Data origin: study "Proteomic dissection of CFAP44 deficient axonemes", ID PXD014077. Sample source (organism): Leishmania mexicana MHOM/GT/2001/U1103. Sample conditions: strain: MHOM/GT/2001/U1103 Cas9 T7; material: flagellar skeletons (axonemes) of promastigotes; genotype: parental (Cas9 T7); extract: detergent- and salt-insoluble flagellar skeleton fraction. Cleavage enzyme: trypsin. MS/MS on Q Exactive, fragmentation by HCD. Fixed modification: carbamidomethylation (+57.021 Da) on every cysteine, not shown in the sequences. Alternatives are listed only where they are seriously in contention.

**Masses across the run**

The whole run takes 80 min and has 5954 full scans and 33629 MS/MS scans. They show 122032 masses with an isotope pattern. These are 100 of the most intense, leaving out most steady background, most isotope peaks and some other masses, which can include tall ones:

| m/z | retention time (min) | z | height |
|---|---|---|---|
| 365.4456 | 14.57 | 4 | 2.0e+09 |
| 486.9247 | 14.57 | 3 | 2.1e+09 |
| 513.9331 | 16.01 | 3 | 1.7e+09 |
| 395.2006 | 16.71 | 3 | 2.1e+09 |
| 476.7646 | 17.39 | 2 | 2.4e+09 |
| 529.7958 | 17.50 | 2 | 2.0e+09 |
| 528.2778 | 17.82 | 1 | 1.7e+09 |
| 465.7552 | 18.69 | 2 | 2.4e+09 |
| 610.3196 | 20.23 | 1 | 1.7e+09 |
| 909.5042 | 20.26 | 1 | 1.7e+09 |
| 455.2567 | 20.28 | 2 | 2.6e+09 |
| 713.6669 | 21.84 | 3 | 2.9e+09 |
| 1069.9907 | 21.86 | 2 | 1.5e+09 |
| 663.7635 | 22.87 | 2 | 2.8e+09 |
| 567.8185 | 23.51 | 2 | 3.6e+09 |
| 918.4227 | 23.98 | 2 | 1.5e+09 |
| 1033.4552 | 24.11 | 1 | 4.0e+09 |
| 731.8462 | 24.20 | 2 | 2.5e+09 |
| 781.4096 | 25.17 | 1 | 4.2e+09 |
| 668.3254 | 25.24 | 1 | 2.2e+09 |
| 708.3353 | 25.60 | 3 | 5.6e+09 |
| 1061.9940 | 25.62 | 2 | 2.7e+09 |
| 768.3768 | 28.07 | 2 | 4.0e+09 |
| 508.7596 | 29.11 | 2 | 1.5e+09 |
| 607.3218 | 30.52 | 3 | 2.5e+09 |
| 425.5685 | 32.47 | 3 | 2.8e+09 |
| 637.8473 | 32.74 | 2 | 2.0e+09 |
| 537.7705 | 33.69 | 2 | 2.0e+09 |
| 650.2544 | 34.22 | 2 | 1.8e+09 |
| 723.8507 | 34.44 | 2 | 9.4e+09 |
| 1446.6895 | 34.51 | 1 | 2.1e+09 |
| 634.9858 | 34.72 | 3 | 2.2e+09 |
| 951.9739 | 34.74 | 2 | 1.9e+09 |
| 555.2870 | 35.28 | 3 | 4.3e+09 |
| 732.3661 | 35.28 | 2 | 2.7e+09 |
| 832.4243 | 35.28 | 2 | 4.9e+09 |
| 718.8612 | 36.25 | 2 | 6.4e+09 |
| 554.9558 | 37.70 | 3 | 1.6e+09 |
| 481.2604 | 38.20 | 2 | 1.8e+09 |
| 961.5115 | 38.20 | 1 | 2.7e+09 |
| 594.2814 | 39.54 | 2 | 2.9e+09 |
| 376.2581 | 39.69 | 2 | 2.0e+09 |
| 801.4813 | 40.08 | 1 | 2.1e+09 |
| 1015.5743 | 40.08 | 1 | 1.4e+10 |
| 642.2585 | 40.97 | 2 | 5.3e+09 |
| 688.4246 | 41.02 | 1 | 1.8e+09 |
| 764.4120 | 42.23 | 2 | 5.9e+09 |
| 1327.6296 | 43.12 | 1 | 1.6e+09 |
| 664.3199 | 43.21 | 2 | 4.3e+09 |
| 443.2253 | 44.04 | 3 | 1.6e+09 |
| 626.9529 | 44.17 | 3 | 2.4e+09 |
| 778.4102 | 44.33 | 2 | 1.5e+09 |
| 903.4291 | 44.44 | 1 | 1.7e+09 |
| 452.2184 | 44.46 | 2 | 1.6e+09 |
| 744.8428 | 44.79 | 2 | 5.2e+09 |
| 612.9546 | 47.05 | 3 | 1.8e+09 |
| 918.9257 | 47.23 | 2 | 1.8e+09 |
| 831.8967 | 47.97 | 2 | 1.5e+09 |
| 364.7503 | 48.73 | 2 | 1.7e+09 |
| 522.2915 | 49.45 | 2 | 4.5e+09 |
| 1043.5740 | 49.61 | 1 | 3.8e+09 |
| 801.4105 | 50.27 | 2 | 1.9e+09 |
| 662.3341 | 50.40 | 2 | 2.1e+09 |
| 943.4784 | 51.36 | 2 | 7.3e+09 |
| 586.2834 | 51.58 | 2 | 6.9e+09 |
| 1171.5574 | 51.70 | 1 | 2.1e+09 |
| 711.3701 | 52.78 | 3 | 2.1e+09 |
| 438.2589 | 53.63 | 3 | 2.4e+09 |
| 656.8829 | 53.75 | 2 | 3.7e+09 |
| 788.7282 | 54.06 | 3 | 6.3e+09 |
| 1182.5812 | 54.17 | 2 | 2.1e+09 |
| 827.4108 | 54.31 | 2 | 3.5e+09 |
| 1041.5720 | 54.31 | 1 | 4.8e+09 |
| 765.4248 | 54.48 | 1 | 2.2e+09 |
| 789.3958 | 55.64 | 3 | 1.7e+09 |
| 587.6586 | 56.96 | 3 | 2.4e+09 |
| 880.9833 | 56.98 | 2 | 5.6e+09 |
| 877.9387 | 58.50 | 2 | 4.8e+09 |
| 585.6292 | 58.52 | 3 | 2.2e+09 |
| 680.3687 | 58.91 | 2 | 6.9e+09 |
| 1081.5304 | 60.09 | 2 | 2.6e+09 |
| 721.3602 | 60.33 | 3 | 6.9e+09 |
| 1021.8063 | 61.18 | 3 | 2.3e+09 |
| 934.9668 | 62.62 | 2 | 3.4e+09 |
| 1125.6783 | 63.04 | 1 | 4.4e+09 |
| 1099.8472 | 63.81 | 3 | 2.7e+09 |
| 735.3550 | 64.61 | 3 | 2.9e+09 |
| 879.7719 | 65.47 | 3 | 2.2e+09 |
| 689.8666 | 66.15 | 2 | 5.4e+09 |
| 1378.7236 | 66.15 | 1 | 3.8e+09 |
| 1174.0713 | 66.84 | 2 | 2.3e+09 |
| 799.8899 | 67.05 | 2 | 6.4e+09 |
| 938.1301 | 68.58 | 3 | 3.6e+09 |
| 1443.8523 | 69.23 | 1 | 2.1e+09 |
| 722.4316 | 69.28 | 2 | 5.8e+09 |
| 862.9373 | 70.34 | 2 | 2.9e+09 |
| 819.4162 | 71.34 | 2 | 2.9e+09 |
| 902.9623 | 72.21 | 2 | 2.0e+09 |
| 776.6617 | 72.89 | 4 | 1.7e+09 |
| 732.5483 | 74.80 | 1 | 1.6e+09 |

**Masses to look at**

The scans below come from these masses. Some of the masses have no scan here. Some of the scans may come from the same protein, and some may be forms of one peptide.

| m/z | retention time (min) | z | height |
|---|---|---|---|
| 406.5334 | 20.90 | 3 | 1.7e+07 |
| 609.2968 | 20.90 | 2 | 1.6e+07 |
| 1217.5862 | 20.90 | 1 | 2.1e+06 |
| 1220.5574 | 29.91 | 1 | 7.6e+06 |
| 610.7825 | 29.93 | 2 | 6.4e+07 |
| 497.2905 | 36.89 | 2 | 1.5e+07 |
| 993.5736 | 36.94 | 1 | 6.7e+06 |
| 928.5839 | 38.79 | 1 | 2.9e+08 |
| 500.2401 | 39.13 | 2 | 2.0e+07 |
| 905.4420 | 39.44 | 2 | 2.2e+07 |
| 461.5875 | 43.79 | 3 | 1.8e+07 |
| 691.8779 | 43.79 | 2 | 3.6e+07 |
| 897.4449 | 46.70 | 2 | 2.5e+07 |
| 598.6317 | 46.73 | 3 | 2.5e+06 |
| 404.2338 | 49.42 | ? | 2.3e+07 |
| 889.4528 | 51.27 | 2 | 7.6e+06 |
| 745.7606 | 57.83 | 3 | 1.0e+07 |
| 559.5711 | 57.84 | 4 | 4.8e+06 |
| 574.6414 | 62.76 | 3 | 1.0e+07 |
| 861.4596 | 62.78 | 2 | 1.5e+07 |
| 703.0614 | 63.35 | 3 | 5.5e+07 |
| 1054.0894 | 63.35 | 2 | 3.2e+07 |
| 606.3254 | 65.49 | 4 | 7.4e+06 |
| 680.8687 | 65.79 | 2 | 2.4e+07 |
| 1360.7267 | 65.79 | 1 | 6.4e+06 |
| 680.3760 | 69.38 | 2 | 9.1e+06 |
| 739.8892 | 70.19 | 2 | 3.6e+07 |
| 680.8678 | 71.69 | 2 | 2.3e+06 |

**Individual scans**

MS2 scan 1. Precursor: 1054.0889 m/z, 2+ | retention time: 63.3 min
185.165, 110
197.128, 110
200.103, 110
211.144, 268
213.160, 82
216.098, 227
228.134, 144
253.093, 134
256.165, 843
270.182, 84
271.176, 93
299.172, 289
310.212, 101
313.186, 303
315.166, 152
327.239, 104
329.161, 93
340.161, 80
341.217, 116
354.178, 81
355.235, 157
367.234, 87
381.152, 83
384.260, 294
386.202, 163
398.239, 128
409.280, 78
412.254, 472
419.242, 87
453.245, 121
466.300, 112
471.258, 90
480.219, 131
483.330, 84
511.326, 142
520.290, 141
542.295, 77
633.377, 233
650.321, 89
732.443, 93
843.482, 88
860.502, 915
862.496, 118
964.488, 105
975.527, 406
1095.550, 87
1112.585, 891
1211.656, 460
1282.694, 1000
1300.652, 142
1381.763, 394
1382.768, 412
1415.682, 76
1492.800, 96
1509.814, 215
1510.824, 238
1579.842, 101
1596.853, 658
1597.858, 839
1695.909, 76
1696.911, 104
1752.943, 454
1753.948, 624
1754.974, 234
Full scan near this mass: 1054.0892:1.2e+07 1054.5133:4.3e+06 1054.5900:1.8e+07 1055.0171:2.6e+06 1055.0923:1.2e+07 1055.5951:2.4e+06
Interpretation: AALVGVSQVAVHDQVLTMLR (near certain)
Annotation: 185.165: internal LV-CO; 213.160: internal LV; 216.098: internal SQ; 228.134: internal QV; 253.093: internal HD; 256.165: b3; 270.182: internal LVG; 271.176: y2-NH3; 299.172: internal QVA; 315.166: internal VSQ; 327.239: a4; 341.217: internal QVL; 355.235: b4; 381.152: internal HDQ; 384.260: a5; 386.202: internal SQVA; 398.239: internal QVAV; 412.254: b5; 419.242: y3; 480.219: internal VHDQ; 483.330: a6; 511.326: b6; 520.290: y4; 633.377: y5; 732.443: y6; 843.482: y7-NH3; 860.502: y7; 975.527: y8; 1095.550: y9-NH3; 1112.585: y9; 1211.656: y10; 1282.694: y11; 1381.763: y12; 1382.768: y12 M+1; 1492.800: y13-NH3; 1509.814: y13; 1510.824: y13 M+1; 1596.853: y14; 1597.858: y14 M+1; 1695.909: y15; 1696.911: y15 M+1; 1752.943: y16; 1753.948: y16 M+1

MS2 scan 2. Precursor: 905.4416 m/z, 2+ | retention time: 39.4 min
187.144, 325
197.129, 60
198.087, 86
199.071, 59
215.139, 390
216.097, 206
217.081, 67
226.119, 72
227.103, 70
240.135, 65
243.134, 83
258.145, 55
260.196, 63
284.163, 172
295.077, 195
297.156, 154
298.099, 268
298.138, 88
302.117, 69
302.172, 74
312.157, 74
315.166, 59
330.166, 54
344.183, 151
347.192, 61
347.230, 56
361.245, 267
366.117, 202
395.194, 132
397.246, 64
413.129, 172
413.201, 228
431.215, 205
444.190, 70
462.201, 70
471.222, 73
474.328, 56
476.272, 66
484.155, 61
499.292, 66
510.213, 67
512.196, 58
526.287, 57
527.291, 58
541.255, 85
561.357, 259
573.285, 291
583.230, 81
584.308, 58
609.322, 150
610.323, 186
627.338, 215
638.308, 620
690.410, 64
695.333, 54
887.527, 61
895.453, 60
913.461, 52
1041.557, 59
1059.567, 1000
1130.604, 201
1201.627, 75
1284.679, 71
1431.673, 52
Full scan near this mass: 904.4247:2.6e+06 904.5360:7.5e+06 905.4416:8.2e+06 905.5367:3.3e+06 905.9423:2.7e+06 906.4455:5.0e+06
Interpretation: NTVM(ox)M(ox)AAPGTSQLESLK (near certain)
Annotation: 198.087: b2-H2O; 199.071: b2-NH3; 216.097: b2; 226.119: internal APG; 240.135: internal AAP; 260.196: y2; 297.156: b3-H2O; 298.138: b3-NH3; 312.157: internal LES-H2O; 315.166: b3; 330.166: internal LES; 347.230: y3; 366.117: internal M(ox)M(ox)A; 444.190: b4-H2O; 462.201: b4; 471.222: internal PGTSQ; 476.272: y4; 584.308: internal PGTSQL; 1041.557: y10-H2O; 1059.567: y10; 1130.604: y11; 1284.679: y13-CH4SO

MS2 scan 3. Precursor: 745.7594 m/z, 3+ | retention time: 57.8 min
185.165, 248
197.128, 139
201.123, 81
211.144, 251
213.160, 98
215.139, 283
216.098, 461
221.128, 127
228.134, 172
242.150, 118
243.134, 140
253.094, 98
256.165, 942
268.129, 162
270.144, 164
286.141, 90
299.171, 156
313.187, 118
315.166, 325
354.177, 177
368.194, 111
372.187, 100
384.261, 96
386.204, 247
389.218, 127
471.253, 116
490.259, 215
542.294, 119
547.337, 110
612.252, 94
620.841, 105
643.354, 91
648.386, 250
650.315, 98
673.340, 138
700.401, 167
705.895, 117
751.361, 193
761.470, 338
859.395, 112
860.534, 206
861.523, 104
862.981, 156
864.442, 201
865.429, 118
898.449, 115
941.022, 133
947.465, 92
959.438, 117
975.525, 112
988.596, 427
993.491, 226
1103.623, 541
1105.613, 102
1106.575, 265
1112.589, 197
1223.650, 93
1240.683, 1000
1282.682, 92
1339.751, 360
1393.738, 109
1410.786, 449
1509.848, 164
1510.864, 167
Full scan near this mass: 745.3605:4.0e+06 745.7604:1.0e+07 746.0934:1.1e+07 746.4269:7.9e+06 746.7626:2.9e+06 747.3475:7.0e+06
Relative to scan 1, the neutral mass is about 128.09 Da heavier. Shared peaks include scan 1's b3. Shifted by that mass: that scan's y3 to 547.337 (y4 here), y4 to 648.386 (y5 here), y5 to 761.470 (y6 here), y6 to 860.534 (y7 here), y7 to 988.596 (y8 here).
Interpretation: AALVGVSQVAVHDQVLTMLRK (near certain)
Annotation: 185.165: internal LV-CO; 197.128: internal LT-H2O; 213.160: internal LV; 215.139: internal LT; 216.098: internal SQ; 228.134: internal QV; 253.094: internal HD; 256.165: b3; 299.171: internal QVA; 315.166: internal VSQ; 372.187: internal GVSQ; 386.204: internal SQVA; 547.337: y4; 620.841: y10++; 648.386: y5; 705.895: y12++; 761.470: y6; 860.534: y7; 862.981: y15++; 941.022: y17++; 988.596: y8; 1103.623: y9; 1223.650: y10-NH3; 1240.683: y10; 1339.751: y11; 1410.786: y12; 1509.848: y13; 1510.864: y13 M+1

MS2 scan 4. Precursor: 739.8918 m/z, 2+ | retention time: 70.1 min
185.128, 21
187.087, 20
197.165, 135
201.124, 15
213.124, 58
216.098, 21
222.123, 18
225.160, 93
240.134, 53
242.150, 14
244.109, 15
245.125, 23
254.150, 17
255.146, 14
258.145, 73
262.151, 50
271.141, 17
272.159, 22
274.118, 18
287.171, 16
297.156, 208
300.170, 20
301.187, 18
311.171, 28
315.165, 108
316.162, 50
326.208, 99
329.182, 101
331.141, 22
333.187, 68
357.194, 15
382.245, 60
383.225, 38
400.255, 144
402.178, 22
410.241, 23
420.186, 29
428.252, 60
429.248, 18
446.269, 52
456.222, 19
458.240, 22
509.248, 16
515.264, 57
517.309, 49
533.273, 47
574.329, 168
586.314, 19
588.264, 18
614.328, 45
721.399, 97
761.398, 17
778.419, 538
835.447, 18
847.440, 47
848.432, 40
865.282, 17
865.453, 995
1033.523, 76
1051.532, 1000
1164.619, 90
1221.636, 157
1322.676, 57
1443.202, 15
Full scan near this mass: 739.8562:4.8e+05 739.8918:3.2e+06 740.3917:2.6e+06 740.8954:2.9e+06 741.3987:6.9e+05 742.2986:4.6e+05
Interpretation: GVTGLWSGFGALASR (near certain)
Annotation: 185.128: internal AL; 201.124: internal VT; 240.134: b3-H2O; 242.150: internal GAL; 245.125: y2-NH3; 254.150: internal TGL-H2O; 258.145: b3; 262.151: y2; 272.159: internal TGL; 274.118: internal WS; 287.171: a4; 297.156: b4-H2O; 300.170: internal LW; 315.165: b4; 316.162: y3-NH3; 331.141: internal WSG; 333.187: y3; 357.194: internal GLW; 400.255: a5; 410.241: b5-H2O; 428.252: b5; 429.248: y4-NH3; 446.269: y4; 458.240: internal TGLW; 517.309: y5; 574.329: y6; 614.328: b6; 721.399: y7; 761.398: y8-NH3; 778.419: y8; 847.440: y9-H2O; 848.432: y9-NH3; 865.453: y9; 1051.532: y10; 1164.619: y11; 1221.636: y12; 1322.676: y13

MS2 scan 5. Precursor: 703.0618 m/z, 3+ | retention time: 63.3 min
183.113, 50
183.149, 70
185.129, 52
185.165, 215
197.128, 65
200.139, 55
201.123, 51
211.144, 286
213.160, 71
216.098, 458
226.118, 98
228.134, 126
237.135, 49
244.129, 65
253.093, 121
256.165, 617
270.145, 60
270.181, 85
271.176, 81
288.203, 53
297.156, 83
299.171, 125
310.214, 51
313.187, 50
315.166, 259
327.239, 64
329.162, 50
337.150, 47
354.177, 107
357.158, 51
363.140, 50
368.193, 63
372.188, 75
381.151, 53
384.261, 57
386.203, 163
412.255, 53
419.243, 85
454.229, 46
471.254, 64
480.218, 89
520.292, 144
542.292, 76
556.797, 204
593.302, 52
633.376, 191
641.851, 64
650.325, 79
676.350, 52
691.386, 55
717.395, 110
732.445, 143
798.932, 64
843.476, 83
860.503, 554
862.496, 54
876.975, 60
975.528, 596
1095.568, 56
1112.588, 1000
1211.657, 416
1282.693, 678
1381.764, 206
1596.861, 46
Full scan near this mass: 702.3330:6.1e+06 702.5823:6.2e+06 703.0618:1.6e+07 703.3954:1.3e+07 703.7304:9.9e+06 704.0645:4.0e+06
Same neutral mass as scan 1, at another charge and at about the same time. The peaks in common include that scan's y6, y7, y8, y9, y10, y11, y12 and y14.
Interpretation: AALVGVSQVAVHDQVLTMLR (near certain)
Annotation: 185.129: internal AL; 185.165: internal LV-CO; 200.139: internal QV-CO; 213.160: internal LV; 216.098: internal SQ; 226.118: internal GVS-H2O; 228.134: internal QV; 237.135: internal VH; 244.129: internal GVS; 253.093: internal HD; 256.165: b3; 270.181: internal LVG; 271.176: y2-NH3; 288.203: y2; 297.156: internal VSQ-H2O; 299.171: internal QVA; 315.166: internal VSQ; 372.188: internal GVSQ; 381.151: internal HDQ; 384.261: a5; 386.203: internal SQVA; 412.255: b5; 419.243: y3; 480.218: internal VHDQ; 520.292: y4; 556.797: y9++; 633.376: y5; 641.851: y11++; 691.386: y12++; 732.445: y6; 798.932: y14++; 843.476: y7-NH3; 860.503: y7; 876.975: y16++; 975.528: y8; 1095.568: y9-NH3; 1112.588: y9; 1211.657: y10; 1282.693: y11; 1381.764: y12; 1596.861: y14

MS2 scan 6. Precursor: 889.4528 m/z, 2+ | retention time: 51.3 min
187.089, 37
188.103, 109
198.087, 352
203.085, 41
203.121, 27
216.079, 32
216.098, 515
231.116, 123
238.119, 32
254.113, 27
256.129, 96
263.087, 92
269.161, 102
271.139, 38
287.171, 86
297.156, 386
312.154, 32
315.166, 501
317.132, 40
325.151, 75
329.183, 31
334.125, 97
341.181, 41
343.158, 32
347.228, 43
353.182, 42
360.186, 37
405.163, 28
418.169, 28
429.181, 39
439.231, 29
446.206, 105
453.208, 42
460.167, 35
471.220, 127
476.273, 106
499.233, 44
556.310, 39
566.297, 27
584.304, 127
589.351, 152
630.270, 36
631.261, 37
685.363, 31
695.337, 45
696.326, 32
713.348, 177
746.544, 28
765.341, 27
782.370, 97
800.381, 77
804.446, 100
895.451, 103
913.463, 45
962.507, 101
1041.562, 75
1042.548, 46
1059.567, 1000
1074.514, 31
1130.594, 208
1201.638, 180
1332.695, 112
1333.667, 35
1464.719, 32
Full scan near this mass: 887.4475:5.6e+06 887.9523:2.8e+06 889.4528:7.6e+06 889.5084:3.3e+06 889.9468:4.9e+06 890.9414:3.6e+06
Relative to scan 2, the neutral mass is about 31.98 Da lighter. Shared peaks include scan 2's b2, b3, y3, y4, y10 and y11.
Interpretation: NTVMMAAPGTSQLESLK (very likely)
Annotation: 188.103: a2; 198.087: b2-H2O; 203.085: internal MA; 203.121: internal VM-CO; 216.098: b2; 231.116: internal VM; 238.119: internal PGT-H2O; 256.129: internal PGT; 263.087: internal MM; 287.171: a3; 297.156: b3-H2O; 315.166: b3; 329.183: internal SQL; 334.125: internal MMA; 343.158: internal PGTS; 347.228: y3; 405.163: internal MMAA; 429.181: b4-NH3; 446.206: b4; 471.220: internal PGTSQ; 476.273: y4; 584.304: internal PGTSQL; 589.351: y5; 630.270: b6-H2O; 631.261: b6-NH3; 804.446: y7; 962.507: y9; 1041.562: y10-H2O; 1042.548: y10-NH3; 1059.567: y10; 1130.594: y11; 1201.638: y12; 1332.695: y13

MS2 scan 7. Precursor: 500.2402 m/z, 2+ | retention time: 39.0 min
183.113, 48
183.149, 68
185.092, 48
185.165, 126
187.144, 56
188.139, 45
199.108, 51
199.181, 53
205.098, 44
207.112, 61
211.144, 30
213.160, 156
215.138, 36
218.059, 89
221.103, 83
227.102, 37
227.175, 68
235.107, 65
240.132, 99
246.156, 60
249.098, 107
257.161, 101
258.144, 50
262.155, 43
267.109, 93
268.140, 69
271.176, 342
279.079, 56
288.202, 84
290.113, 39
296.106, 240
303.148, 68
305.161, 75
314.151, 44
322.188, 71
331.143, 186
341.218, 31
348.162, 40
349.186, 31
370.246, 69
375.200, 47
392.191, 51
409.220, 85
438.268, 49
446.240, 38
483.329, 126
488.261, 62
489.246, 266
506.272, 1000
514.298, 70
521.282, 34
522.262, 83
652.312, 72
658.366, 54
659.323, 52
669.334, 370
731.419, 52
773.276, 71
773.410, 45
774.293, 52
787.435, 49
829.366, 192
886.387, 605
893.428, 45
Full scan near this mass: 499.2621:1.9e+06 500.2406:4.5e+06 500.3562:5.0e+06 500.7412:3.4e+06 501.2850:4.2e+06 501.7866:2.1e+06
Interpretation: LGCYPSFR (near certain)
Annotation: 185.092: internal PS; 207.112: internal SF-CO; 218.059: internal GC; 235.107: internal SF; 303.148: a3; 305.161: y2-NH3; 322.188: y2; 331.143: b3; 392.191: y3-NH3; 409.220: y3; 488.261: y4-H2O; 489.246: y4-NH3; 506.272: y4; 652.312: y5-NH3; 669.334: y5; 829.366: y6; 886.387: y7

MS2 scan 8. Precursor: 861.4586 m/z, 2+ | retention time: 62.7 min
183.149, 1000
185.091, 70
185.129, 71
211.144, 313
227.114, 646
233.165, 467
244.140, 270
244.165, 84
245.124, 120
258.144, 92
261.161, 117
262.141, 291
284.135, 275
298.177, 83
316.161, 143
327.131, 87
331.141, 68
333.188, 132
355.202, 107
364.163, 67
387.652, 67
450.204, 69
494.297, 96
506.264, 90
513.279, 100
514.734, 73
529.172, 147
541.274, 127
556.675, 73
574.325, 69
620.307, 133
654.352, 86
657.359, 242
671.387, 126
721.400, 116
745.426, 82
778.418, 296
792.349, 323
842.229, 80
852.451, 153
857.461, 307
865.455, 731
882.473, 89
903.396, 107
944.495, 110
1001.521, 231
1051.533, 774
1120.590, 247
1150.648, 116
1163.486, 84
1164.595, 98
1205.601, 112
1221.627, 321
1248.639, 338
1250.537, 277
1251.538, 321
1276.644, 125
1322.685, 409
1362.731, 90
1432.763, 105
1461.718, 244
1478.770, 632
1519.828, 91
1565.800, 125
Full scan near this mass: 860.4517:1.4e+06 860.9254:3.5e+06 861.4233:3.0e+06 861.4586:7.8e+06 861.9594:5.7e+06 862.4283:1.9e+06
Relative to scan 4, this peptide measures about 243.13 Da heavier. The peaks in common include scan 4's y3, y6, y7, y8, y9, y10, y12 and y13. Moved by the same mass: scan 4's b5 to 671.387 (b7 here), b6 to 857.461 (b8 here).
Interpretation: SRGVTGLWSGFGALASR (near certain)
Annotation: 185.129: internal AL; 227.114: b2-NH3; 244.140: b2; 245.124: y2-NH3; 258.144: internal GVT; 284.135: b3-NH3; 316.161: y3-NH3; 331.141: internal WSG; 333.188: y3; 541.274: b6-NH3; 574.325: y6; 654.352: b7-NH3; 671.387: b7; 721.400: y7; 778.418: y8; 852.451: precursor-H2O++; 857.461: b8; 865.455: y9; 944.495: b9; 1001.521: b10; 1051.533: y10; 1205.601: b12; 1221.627: y12; 1276.644: b13; 1322.685: y13; 1478.770: y15

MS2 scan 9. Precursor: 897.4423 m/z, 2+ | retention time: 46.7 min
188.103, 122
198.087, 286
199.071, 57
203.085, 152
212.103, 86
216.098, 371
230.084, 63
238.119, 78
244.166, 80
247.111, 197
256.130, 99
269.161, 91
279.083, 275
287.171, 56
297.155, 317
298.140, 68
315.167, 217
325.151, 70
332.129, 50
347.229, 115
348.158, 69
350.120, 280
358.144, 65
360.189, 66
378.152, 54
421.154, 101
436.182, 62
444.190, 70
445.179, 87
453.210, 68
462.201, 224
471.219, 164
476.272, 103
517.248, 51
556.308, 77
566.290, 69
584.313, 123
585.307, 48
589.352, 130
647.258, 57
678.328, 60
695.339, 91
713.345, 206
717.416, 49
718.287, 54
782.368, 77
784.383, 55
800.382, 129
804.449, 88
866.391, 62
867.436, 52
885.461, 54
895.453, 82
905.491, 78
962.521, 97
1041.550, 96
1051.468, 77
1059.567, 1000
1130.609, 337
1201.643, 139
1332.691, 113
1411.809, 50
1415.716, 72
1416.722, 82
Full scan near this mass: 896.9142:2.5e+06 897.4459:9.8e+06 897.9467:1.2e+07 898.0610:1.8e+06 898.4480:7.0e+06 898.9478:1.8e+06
Compared with scan 2, this peptide measures about 16.00 Da lighter. Shared peaks include that scan's b2, b3, b4, y3, y4, y10 and y11.
Interpretation: NTVM(ox)MAAPGTSQLESLK (near certain)
Annotation: 188.103: a2; 198.087: b2-H2O; 199.071: b2-NH3; 203.085: internal MA; 216.098: b2; 238.119: internal PGT-H2O; 247.111: internal VM(ox); 256.130: internal PGT; 279.083: internal M(ox)M; 287.171: a3; 297.155: b3-H2O; 298.140: b3-NH3; 315.167: b3; 347.229: y3; 348.158: internal TVM(ox); 350.120: internal M(ox)MA; 378.152: internal VM(ox)M; 444.190: b4-H2O; 445.179: b4-NH3; 462.201: b4; 471.219: internal PGTSQ; 476.272: y4; 589.352: y5; 647.258: b6-NH3; 717.416: y6; 718.287: b7-NH3; 804.449: y7; 905.491: y8; 962.521: y9; 1041.550: y10-H2O; 1059.567: y10; 1130.609: y11; 1201.643: y12; 1332.691: y13; 1415.716: y14-CH4SO; 1416.722: y14-CH4SO M+1

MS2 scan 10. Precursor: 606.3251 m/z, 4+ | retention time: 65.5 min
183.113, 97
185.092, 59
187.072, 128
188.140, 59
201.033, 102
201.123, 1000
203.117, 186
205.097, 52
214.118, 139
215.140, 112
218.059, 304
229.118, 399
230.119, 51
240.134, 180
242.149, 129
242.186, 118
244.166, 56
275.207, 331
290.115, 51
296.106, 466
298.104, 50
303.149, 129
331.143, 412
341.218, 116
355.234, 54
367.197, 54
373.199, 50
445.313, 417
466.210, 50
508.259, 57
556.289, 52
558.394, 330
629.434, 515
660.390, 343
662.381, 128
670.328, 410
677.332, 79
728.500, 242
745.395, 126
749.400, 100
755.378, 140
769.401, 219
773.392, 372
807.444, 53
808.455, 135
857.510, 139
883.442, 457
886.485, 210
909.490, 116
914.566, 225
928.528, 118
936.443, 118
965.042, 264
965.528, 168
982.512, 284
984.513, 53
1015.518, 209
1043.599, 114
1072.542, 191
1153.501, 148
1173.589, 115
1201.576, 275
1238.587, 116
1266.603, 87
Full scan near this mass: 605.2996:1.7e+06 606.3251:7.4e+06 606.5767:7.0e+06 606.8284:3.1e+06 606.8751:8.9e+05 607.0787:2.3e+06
Interpretation: LGCYPSFRDGILEGEVALGLKK (near certain)
Annotation: 242.149: internal ALG; 275.207: y2; 303.149: a3; 331.143: b3; 341.218: internal VALG; 355.234: internal ALGL; 445.313: y4; 558.394: y5; 629.434: y6; 728.500: y7; 914.566: y9; 965.042: y18++; 1043.599: y10; 1153.501: b10

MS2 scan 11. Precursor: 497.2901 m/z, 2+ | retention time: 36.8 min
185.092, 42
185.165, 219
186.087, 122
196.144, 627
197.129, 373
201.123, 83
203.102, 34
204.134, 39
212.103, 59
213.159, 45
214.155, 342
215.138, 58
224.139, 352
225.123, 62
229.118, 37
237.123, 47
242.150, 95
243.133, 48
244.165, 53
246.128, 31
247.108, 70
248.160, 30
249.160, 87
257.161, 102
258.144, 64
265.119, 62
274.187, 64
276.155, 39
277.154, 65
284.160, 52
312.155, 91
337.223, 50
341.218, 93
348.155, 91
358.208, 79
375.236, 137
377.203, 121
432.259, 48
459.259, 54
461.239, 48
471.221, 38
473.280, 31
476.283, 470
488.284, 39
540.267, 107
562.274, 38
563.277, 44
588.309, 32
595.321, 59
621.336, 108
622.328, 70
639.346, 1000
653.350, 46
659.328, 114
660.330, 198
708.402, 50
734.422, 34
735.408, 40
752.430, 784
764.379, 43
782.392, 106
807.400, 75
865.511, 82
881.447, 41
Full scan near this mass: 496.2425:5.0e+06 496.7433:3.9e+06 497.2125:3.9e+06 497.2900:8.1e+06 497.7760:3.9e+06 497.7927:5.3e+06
Interpretation: QLIYTTVR (near certain)
Annotation: 185.092: internal TT-H2O; 201.123: internal TV; 203.102: internal TT; 214.155: a2; 224.139: b2-H2O; 225.123: b2-NH3; 237.123: internal YT-CO; 242.150: b2; 247.108: internal YT-H2O; 249.160: internal IY-CO; 257.161: y2-NH3; 265.119: internal YT; 274.187: y2; 277.154: internal IY; 337.223: b3-H2O; 358.208: y3-NH3; 375.236: y3; 459.259: y4-NH3; 476.283: y4; 488.284: precursor-H2O++; 621.336: y5-H2O; 639.346: y5; 734.422: y6-H2O; 735.408: y6-NH3; 752.430: y6; 865.511: y7
Probably mixed in: VLQLYETK (2+, m/z 497.28): 213.159: b2; 248.160: y2; 341.218: b3; 377.203: y3; 540.267: y4; 653.350: y5

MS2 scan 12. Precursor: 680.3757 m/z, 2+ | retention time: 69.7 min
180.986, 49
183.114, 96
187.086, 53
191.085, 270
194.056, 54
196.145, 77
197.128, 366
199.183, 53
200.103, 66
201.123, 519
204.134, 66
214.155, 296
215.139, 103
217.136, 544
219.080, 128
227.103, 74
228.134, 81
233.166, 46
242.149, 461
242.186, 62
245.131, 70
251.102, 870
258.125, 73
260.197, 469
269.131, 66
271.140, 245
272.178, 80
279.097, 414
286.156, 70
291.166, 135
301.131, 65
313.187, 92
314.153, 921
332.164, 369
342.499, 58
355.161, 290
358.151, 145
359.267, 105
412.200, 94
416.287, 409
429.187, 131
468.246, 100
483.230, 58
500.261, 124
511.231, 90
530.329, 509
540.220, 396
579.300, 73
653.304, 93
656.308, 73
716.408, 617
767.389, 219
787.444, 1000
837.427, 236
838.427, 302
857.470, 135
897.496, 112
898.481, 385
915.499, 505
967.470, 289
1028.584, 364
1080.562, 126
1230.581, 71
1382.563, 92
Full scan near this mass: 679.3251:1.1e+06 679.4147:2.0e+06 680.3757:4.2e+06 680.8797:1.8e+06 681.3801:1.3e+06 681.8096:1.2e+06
Interpretation: LSMLQAWNGVLK (near certain)
Annotation: 183.114: b2-H2O; 191.085: internal SM-CO; 200.103: internal QA; 201.123: b2; 214.155: internal LQ-CO; 217.136: internal ML-CO; 219.080: internal SM; 242.149: internal LQ; 242.186: y2-H2O; 245.131: internal ML; 258.125: internal AW; 260.197: y2; 271.140: internal NGV; 301.131: internal WN; 313.187: internal LQA; 314.153: b3-H2O; 332.164: b3; 358.151: internal WNG; 359.267: y3; 416.287: y4; 429.187: internal AWNG; 530.329: y5; 716.408: y6; 787.444: y7; 898.481: y8-NH3; 915.499: y8; 1028.584: y9

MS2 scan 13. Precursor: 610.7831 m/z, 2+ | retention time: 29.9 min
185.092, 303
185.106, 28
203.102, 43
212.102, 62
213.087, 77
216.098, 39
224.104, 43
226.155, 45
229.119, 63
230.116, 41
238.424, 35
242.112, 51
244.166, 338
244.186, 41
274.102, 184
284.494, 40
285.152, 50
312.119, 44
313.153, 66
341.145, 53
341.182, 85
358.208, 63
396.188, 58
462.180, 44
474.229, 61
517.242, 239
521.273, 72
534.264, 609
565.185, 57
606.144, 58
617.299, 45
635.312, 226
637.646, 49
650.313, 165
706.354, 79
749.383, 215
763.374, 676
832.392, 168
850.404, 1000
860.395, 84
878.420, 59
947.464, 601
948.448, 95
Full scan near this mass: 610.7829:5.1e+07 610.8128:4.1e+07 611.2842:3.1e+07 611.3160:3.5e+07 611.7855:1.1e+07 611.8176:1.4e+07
Interpretation: SADPSGATPFDR (near certain)
Annotation: 185.092: internal PS; 213.087: internal DP; 216.098: internal SGA; 224.104: internal PSG-H2O; 242.112: internal PSG; 274.102: b3; 474.229: y9++; 517.242: y4-NH3; 534.264: y4; 617.299: y5-H2O; 635.312: y5; 706.354: y6; 763.374: y7; 832.392: y8-H2O; 850.404: y8; 947.464: y9
Probably mixed in: LGATEVEYNPK (2+, m/z 610.81): 244.166: y2; 358.208: y3; 521.273: y4; 650.313: y5; 749.383: y6; 878.420: y7

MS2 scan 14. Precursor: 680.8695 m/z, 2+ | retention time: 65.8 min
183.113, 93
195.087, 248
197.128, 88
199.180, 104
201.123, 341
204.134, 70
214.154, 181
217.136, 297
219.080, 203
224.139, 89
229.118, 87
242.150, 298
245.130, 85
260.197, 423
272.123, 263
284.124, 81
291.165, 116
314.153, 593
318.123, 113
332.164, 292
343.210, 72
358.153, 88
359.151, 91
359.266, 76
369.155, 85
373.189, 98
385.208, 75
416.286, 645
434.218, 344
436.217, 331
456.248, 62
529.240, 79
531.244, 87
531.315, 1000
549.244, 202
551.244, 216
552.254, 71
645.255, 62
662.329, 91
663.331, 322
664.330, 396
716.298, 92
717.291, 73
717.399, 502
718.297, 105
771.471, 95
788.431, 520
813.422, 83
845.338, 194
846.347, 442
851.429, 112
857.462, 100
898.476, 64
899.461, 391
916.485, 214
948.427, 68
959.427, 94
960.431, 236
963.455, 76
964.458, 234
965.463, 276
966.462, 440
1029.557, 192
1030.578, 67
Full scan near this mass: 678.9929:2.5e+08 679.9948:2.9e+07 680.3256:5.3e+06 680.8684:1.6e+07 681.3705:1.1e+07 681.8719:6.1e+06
Relative to scan 12, this peptide measures about 0.99 Da heavier. The peaks in common include that scan's b2, b3, y2, y3 and y4. Moved by the same mass: scan 12's y5 to 531.315, y6 to 717.399, y7 to 788.431, y8 to 916.485.
Interpretation: LSMLQAWN(deam)GVLK (near certain)
Annotation: 183.113: b2-H2O; 201.123: b2; 260.197: y2; 272.123: internal N(deam)GV; 314.153: b3-H2O; 332.164: b3; 359.266: y3; 373.189: internal MLQ; 385.208: internal N(deam)GVL; 416.286: y4; 531.315: y5; 717.399: y6; 788.431: y7; 899.461: y8-NH3; 916.485: y8

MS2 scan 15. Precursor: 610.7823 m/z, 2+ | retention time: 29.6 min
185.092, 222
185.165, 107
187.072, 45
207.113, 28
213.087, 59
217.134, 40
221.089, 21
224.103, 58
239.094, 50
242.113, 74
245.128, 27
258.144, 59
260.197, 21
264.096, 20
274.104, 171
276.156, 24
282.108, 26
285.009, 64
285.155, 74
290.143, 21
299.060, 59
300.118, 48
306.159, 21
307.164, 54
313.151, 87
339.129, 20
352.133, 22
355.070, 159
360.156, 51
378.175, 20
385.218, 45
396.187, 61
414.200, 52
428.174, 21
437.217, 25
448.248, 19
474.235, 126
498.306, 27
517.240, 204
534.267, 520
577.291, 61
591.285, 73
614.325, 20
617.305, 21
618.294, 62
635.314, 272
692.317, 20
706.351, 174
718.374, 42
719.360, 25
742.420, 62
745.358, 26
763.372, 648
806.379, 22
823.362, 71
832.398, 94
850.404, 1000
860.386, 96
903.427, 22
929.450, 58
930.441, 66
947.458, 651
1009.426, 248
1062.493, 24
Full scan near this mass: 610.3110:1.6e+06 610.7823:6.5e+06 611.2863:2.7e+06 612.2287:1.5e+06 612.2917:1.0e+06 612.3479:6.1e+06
Same precursor as scan 13 and at about the same time. Recurring here: that scan's b3, y4, y5, y6, y7, y8, y9 and y9++.
Interpretation: SADPSGATPFDR (near certain)
Annotation: 185.092: internal PS; 187.072: internal AD; 213.087: internal DP; 217.134: internal PF-CO; 224.103: internal PSG-H2O; 242.113: internal PSG; 245.128: internal PF; 274.104: b3; 282.108: internal DPS-H2O; 290.143: y2; 300.118: internal DPS; 313.151: internal PSGA; 360.156: internal PFD; 414.200: internal PSGAT; 437.217: y3; 474.235: y9++; 517.240: y4-NH3; 534.267: y4; 617.305: y5-H2O; 618.294: y5-NH3; 635.314: y5; 706.351: y6; 745.358: y7-H2O; 763.372: y7; 832.398: y8-H2O; 850.404: y8; 929.450: y9-H2O; 947.458: y9; 1062.493: y10

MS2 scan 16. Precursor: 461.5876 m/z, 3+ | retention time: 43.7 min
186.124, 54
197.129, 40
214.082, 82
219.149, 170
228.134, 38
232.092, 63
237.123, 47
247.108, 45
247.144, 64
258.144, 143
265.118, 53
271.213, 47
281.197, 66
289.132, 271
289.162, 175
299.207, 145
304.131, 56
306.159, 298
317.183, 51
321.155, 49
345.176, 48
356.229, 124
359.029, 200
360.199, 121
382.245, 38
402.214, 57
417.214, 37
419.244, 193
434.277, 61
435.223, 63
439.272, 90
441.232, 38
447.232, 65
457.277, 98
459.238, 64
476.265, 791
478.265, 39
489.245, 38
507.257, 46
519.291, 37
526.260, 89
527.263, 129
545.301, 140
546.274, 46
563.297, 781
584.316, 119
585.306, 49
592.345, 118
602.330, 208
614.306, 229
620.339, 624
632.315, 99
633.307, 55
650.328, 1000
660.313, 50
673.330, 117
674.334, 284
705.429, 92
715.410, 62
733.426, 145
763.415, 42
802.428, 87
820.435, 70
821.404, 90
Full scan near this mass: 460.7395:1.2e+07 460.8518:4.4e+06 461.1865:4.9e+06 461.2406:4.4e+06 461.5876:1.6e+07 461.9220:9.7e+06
Interpretation: KGIYTGLSSGLMR (near certain)
Annotation: 186.124: b2; 214.082: internal SSG-H2O; 232.092: internal SSG; 237.123: internal YT-CO; 247.108: internal YT-H2O; 258.144: internal GLS; 265.118: internal YT; 271.213: a3; 281.197: b3-H2O; 289.132: y2-NH3; 299.207: b3; 306.159: y2; 345.176: internal GLSS; 402.214: y3-NH3; 419.244: y3; 435.223: internal GIYT; 459.238: y4-NH3; 476.265: y4; 546.274: y5-NH3; 563.297: y5; 592.345: a6; 602.330: b6-H2O; 620.339: b6; 632.315: y6-H2O; 633.307: y6-NH3; 650.328: y6; 705.429: a7; 715.410: b7-H2O; 733.426: b7; 763.415: y7; 802.428: y8-H2O; 820.435: y8

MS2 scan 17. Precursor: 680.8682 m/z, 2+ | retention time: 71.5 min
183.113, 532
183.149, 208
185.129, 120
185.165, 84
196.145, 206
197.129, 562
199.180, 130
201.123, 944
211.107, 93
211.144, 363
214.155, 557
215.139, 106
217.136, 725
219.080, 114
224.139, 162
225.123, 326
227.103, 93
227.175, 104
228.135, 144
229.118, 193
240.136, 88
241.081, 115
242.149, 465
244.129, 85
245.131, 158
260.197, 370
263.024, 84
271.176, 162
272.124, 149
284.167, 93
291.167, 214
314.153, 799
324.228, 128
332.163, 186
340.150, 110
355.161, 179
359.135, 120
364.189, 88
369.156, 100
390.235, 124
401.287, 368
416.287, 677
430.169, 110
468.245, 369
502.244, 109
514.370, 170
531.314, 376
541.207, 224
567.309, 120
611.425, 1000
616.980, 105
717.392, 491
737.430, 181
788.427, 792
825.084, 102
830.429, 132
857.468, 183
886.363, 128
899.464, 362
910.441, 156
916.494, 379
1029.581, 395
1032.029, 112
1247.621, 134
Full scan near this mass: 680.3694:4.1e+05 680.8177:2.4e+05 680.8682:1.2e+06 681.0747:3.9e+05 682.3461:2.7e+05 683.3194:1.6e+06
Same precursor as scan 14, but 6 min later. Shared peaks include scan 14's b2, b3, y2, y4, y5, y6, y7 and y8.
Interpretation: LSMLQAWN(deam)GVLK (near certain)
Annotation: 183.113: b2-H2O; 201.123: b2; 260.197: y2; 272.124: internal N(deam)GV; 314.153: b3-H2O; 332.163: b3; 359.135: internal WN(deam)G; 416.287: y4; 430.169: internal AWN(deam)G; 531.314: y5; 717.392: y6; 788.427: y7; 830.429: b7; 899.464: y8-NH3; 916.494: y8; 1029.581: y9; 1247.621: y11

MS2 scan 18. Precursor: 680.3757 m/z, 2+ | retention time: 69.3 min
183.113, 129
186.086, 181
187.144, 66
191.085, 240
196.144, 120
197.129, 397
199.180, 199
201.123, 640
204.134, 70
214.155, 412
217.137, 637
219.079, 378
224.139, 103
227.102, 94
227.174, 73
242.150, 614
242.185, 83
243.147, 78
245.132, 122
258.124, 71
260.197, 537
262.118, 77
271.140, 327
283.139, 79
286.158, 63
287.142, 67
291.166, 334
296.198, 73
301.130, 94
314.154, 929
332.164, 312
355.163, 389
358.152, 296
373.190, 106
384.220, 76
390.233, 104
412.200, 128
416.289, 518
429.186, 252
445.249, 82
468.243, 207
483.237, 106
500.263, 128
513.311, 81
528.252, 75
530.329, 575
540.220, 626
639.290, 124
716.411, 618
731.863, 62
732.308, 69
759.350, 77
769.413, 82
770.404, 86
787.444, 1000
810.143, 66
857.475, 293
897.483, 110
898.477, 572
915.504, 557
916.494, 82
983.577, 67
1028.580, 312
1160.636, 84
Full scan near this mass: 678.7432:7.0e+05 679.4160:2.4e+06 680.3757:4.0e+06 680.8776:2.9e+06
Same precursor as scan 12 and at about the same time. The peaks in common include scan 12's b3, y2, y4, y5, y6, y7, y8 and y9.
Interpretation: LSMLQAWNGVLK (near certain)
Annotation: 183.113: b2-H2O; 191.085: internal SM-CO; 201.123: b2; 214.155: internal LQ-CO; 217.137: internal ML-CO; 219.079: internal SM; 242.150: internal LQ; 242.185: y2-H2O; 245.132: internal ML; 258.124: internal AW; 260.197: y2; 271.140: internal NGV; 301.130: internal WN; 314.154: b3-H2O; 332.164: b3; 358.152: internal WNG; 373.190: internal MLQ; 416.289: y4; 429.186: internal AWNG; 445.249: b4; 530.329: y5; 716.411: y6; 787.444: y7; 898.477: y8-NH3; 915.504: y8; 1028.580: y9

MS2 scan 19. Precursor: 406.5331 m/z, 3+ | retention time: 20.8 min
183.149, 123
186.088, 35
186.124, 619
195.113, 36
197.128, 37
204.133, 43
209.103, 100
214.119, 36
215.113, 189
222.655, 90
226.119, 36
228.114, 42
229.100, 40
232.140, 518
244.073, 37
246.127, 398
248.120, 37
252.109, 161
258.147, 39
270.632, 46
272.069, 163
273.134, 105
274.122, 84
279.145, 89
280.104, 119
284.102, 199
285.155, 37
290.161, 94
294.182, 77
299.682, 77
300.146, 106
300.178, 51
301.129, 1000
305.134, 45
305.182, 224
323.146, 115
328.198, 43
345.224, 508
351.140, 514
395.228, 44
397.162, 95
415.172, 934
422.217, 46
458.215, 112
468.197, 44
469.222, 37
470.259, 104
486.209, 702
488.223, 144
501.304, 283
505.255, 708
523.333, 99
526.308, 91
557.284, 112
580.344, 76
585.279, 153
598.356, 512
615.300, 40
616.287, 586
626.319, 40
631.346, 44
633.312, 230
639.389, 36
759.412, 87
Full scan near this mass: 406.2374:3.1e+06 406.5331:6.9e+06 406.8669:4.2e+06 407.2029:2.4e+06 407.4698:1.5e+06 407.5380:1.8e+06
Interpretation: YHNAVQCIGR (near certain)
Annotation: 186.088: internal NA; 215.113: y2-NH3; 232.140: y2; 246.127: internal CI-CO; 252.109: internal HN; 273.134: a2; 274.122: internal CI; 285.155: internal NAV; 301.129: b2; 323.146: internal HNA; 328.198: y3-NH3; 345.224: y3; 397.162: b3-H2O; 415.172: b3; 422.217: internal HNAV; 458.215: a4; 468.197: b4-H2O; 486.209: b4; 505.255: y4; 557.284: a5; 585.279: b5; 616.287: y5-NH3; 633.312: y5

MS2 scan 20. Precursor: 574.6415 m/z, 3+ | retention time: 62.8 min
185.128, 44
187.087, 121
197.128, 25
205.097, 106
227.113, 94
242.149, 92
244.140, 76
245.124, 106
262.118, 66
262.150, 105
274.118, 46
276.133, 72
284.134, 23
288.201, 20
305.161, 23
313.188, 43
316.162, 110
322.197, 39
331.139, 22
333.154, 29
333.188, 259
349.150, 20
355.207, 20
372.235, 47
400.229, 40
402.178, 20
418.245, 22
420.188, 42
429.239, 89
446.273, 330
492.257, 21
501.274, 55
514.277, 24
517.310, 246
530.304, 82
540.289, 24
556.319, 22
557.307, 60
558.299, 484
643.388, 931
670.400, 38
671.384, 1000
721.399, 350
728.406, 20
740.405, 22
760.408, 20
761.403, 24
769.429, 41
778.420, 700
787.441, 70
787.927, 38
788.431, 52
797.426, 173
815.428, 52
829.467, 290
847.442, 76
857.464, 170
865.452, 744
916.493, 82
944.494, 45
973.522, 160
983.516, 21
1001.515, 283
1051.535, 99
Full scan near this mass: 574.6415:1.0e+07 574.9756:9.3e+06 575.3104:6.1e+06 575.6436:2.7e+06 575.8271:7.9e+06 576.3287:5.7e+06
The same neutral mass as scan 8, at another charge and at about the same time. The peaks in common include that scan's b8, b9, b10, y3, y7, y8, y9 and y10.
Interpretation: SRGVTGLWSGFGALASR (near certain)
Annotation: 185.128: internal AL; 205.097: internal GF; 227.113: b2-NH3; 242.149: internal GAL; 244.140: b2; 245.124: y2-NH3; 262.118: internal GFG; 262.150: y2; 274.118: internal WS; 276.133: internal FGA; 284.134: b3-NH3; 313.188: internal GALA; 316.162: y3-NH3; 331.139: internal WSG; 333.154: internal GFGA; 333.188: y3; 349.150: internal SGFG; 372.235: a4; 400.229: b4; 429.239: b8++; 446.273: y4; 492.257: b10-H2O++; 501.274: b5; 517.310: y5; 530.304: a6; 540.289: b6-H2O; 556.319: y6-H2O; 557.307: y6-NH3; 558.299: b6; 643.388: a7; 671.384: b7; 721.399: y7; 760.408: y8-H2O; 778.420: y8; 829.467: a8; 847.442: y9-H2O; 857.464: b8; 865.452: y9; 916.493: a9; 944.494: b9; 973.522: a10; 1001.515: b10; 1051.535: y10

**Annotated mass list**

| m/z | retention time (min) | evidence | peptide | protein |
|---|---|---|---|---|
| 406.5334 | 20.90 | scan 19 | YHNAVQCIGR | Mitochondrial carrier protein (E9ARR4) |
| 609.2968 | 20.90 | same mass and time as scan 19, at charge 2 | YHNAVQCIGR | Mitochondrial carrier protein (E9ARR4) |
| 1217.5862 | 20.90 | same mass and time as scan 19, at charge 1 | YHNAVQCIGR | Mitochondrial carrier protein (E9ARR4) |
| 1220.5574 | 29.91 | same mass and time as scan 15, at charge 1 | SADPSGATPFDR | Mitochondrial carrier protein (E9ARR4) |
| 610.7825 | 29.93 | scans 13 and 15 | SADPSGATPFDR | Mitochondrial carrier protein (E9ARR4) |
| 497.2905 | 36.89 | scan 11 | QLIYTTVR | Mitochondrial carrier protein (E9ARR4) |
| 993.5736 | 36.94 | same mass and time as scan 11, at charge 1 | QLIYTTVR | Mitochondrial carrier protein (E9ARR4) |
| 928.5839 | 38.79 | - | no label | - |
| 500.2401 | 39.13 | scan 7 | LGCYPSFR | Mitochondrial carrier protein (E9ARR4) |
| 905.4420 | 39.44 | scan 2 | NTVM(ox)M(ox)AAPGTSQLESLK | Mitochondrial carrier protein (E9ARR4) |
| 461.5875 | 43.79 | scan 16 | KGIYTGLSSGLMR | Mitochondrial carrier protein (E9ARR4) |
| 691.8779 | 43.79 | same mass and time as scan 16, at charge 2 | KGIYTGLSSGLMR | Mitochondrial carrier protein (E9ARR4) |
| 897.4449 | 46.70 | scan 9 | NTVM(ox)MAAPGTSQLESLK | Mitochondrial carrier protein (E9ARR4) |
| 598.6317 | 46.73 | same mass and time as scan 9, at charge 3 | NTVM(ox)MAAPGTSQLESLK | Mitochondrial carrier protein (E9ARR4) |
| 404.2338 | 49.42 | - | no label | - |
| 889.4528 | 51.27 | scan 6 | NTVMMAAPGTSQLESLK | Mitochondrial carrier protein (E9ARR4) |
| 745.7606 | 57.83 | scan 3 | AALVGVSQVAVHDQVLTMLRK | Mitochondrial carrier protein (E9ARR4) |
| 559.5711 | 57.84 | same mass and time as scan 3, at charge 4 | AALVGVSQVAVHDQVLTMLRK | Mitochondrial carrier protein (E9ARR4) |
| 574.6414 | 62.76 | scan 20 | SRGVTGLWSGFGALASR | Mitochondrial carrier protein (E9ARR4) |
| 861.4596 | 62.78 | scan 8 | SRGVTGLWSGFGALASR | Mitochondrial carrier protein (E9ARR4) |
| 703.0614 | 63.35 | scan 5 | AALVGVSQVAVHDQVLTMLR | Mitochondrial carrier protein (E9ARR4) |
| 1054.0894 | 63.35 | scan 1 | AALVGVSQVAVHDQVLTMLR | Mitochondrial carrier protein (E9ARR4) |
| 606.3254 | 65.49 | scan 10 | LGCYPSFRDGILEGEVALGLKK | Mitochondrial carrier protein (E9ARR4) |
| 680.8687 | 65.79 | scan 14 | LSMLQAWN(deam)GVLK | Mitochondrial carrier protein (E9ARR4) |
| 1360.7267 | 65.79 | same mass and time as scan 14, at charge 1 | LSMLQAWN(deam)GVLK | Mitochondrial carrier protein (E9ARR4) |
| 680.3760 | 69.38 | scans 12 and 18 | LSMLQAWNGVLK | Mitochondrial carrier protein (E9ARR4) |
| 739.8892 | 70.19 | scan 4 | GVTGLWSGFGALASR | Mitochondrial carrier protein (E9ARR4) |
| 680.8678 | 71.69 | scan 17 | LSMLQAWN(deam)GVLK | Mitochondrial carrier protein (E9ARR4) |

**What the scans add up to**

- Scans 1, 2, 3, 4, 5, 6, 7, 8, 9, 10, 11, 12, 13, 14, 15, 16, 17, 18, 19 and 20: 12 peptides of Mitochondrial carrier protein (LMXM_18_1300, E9ARR4). These scans cover residues 44-60, 65-119, 153-202 and 256-265 of its 308 residues.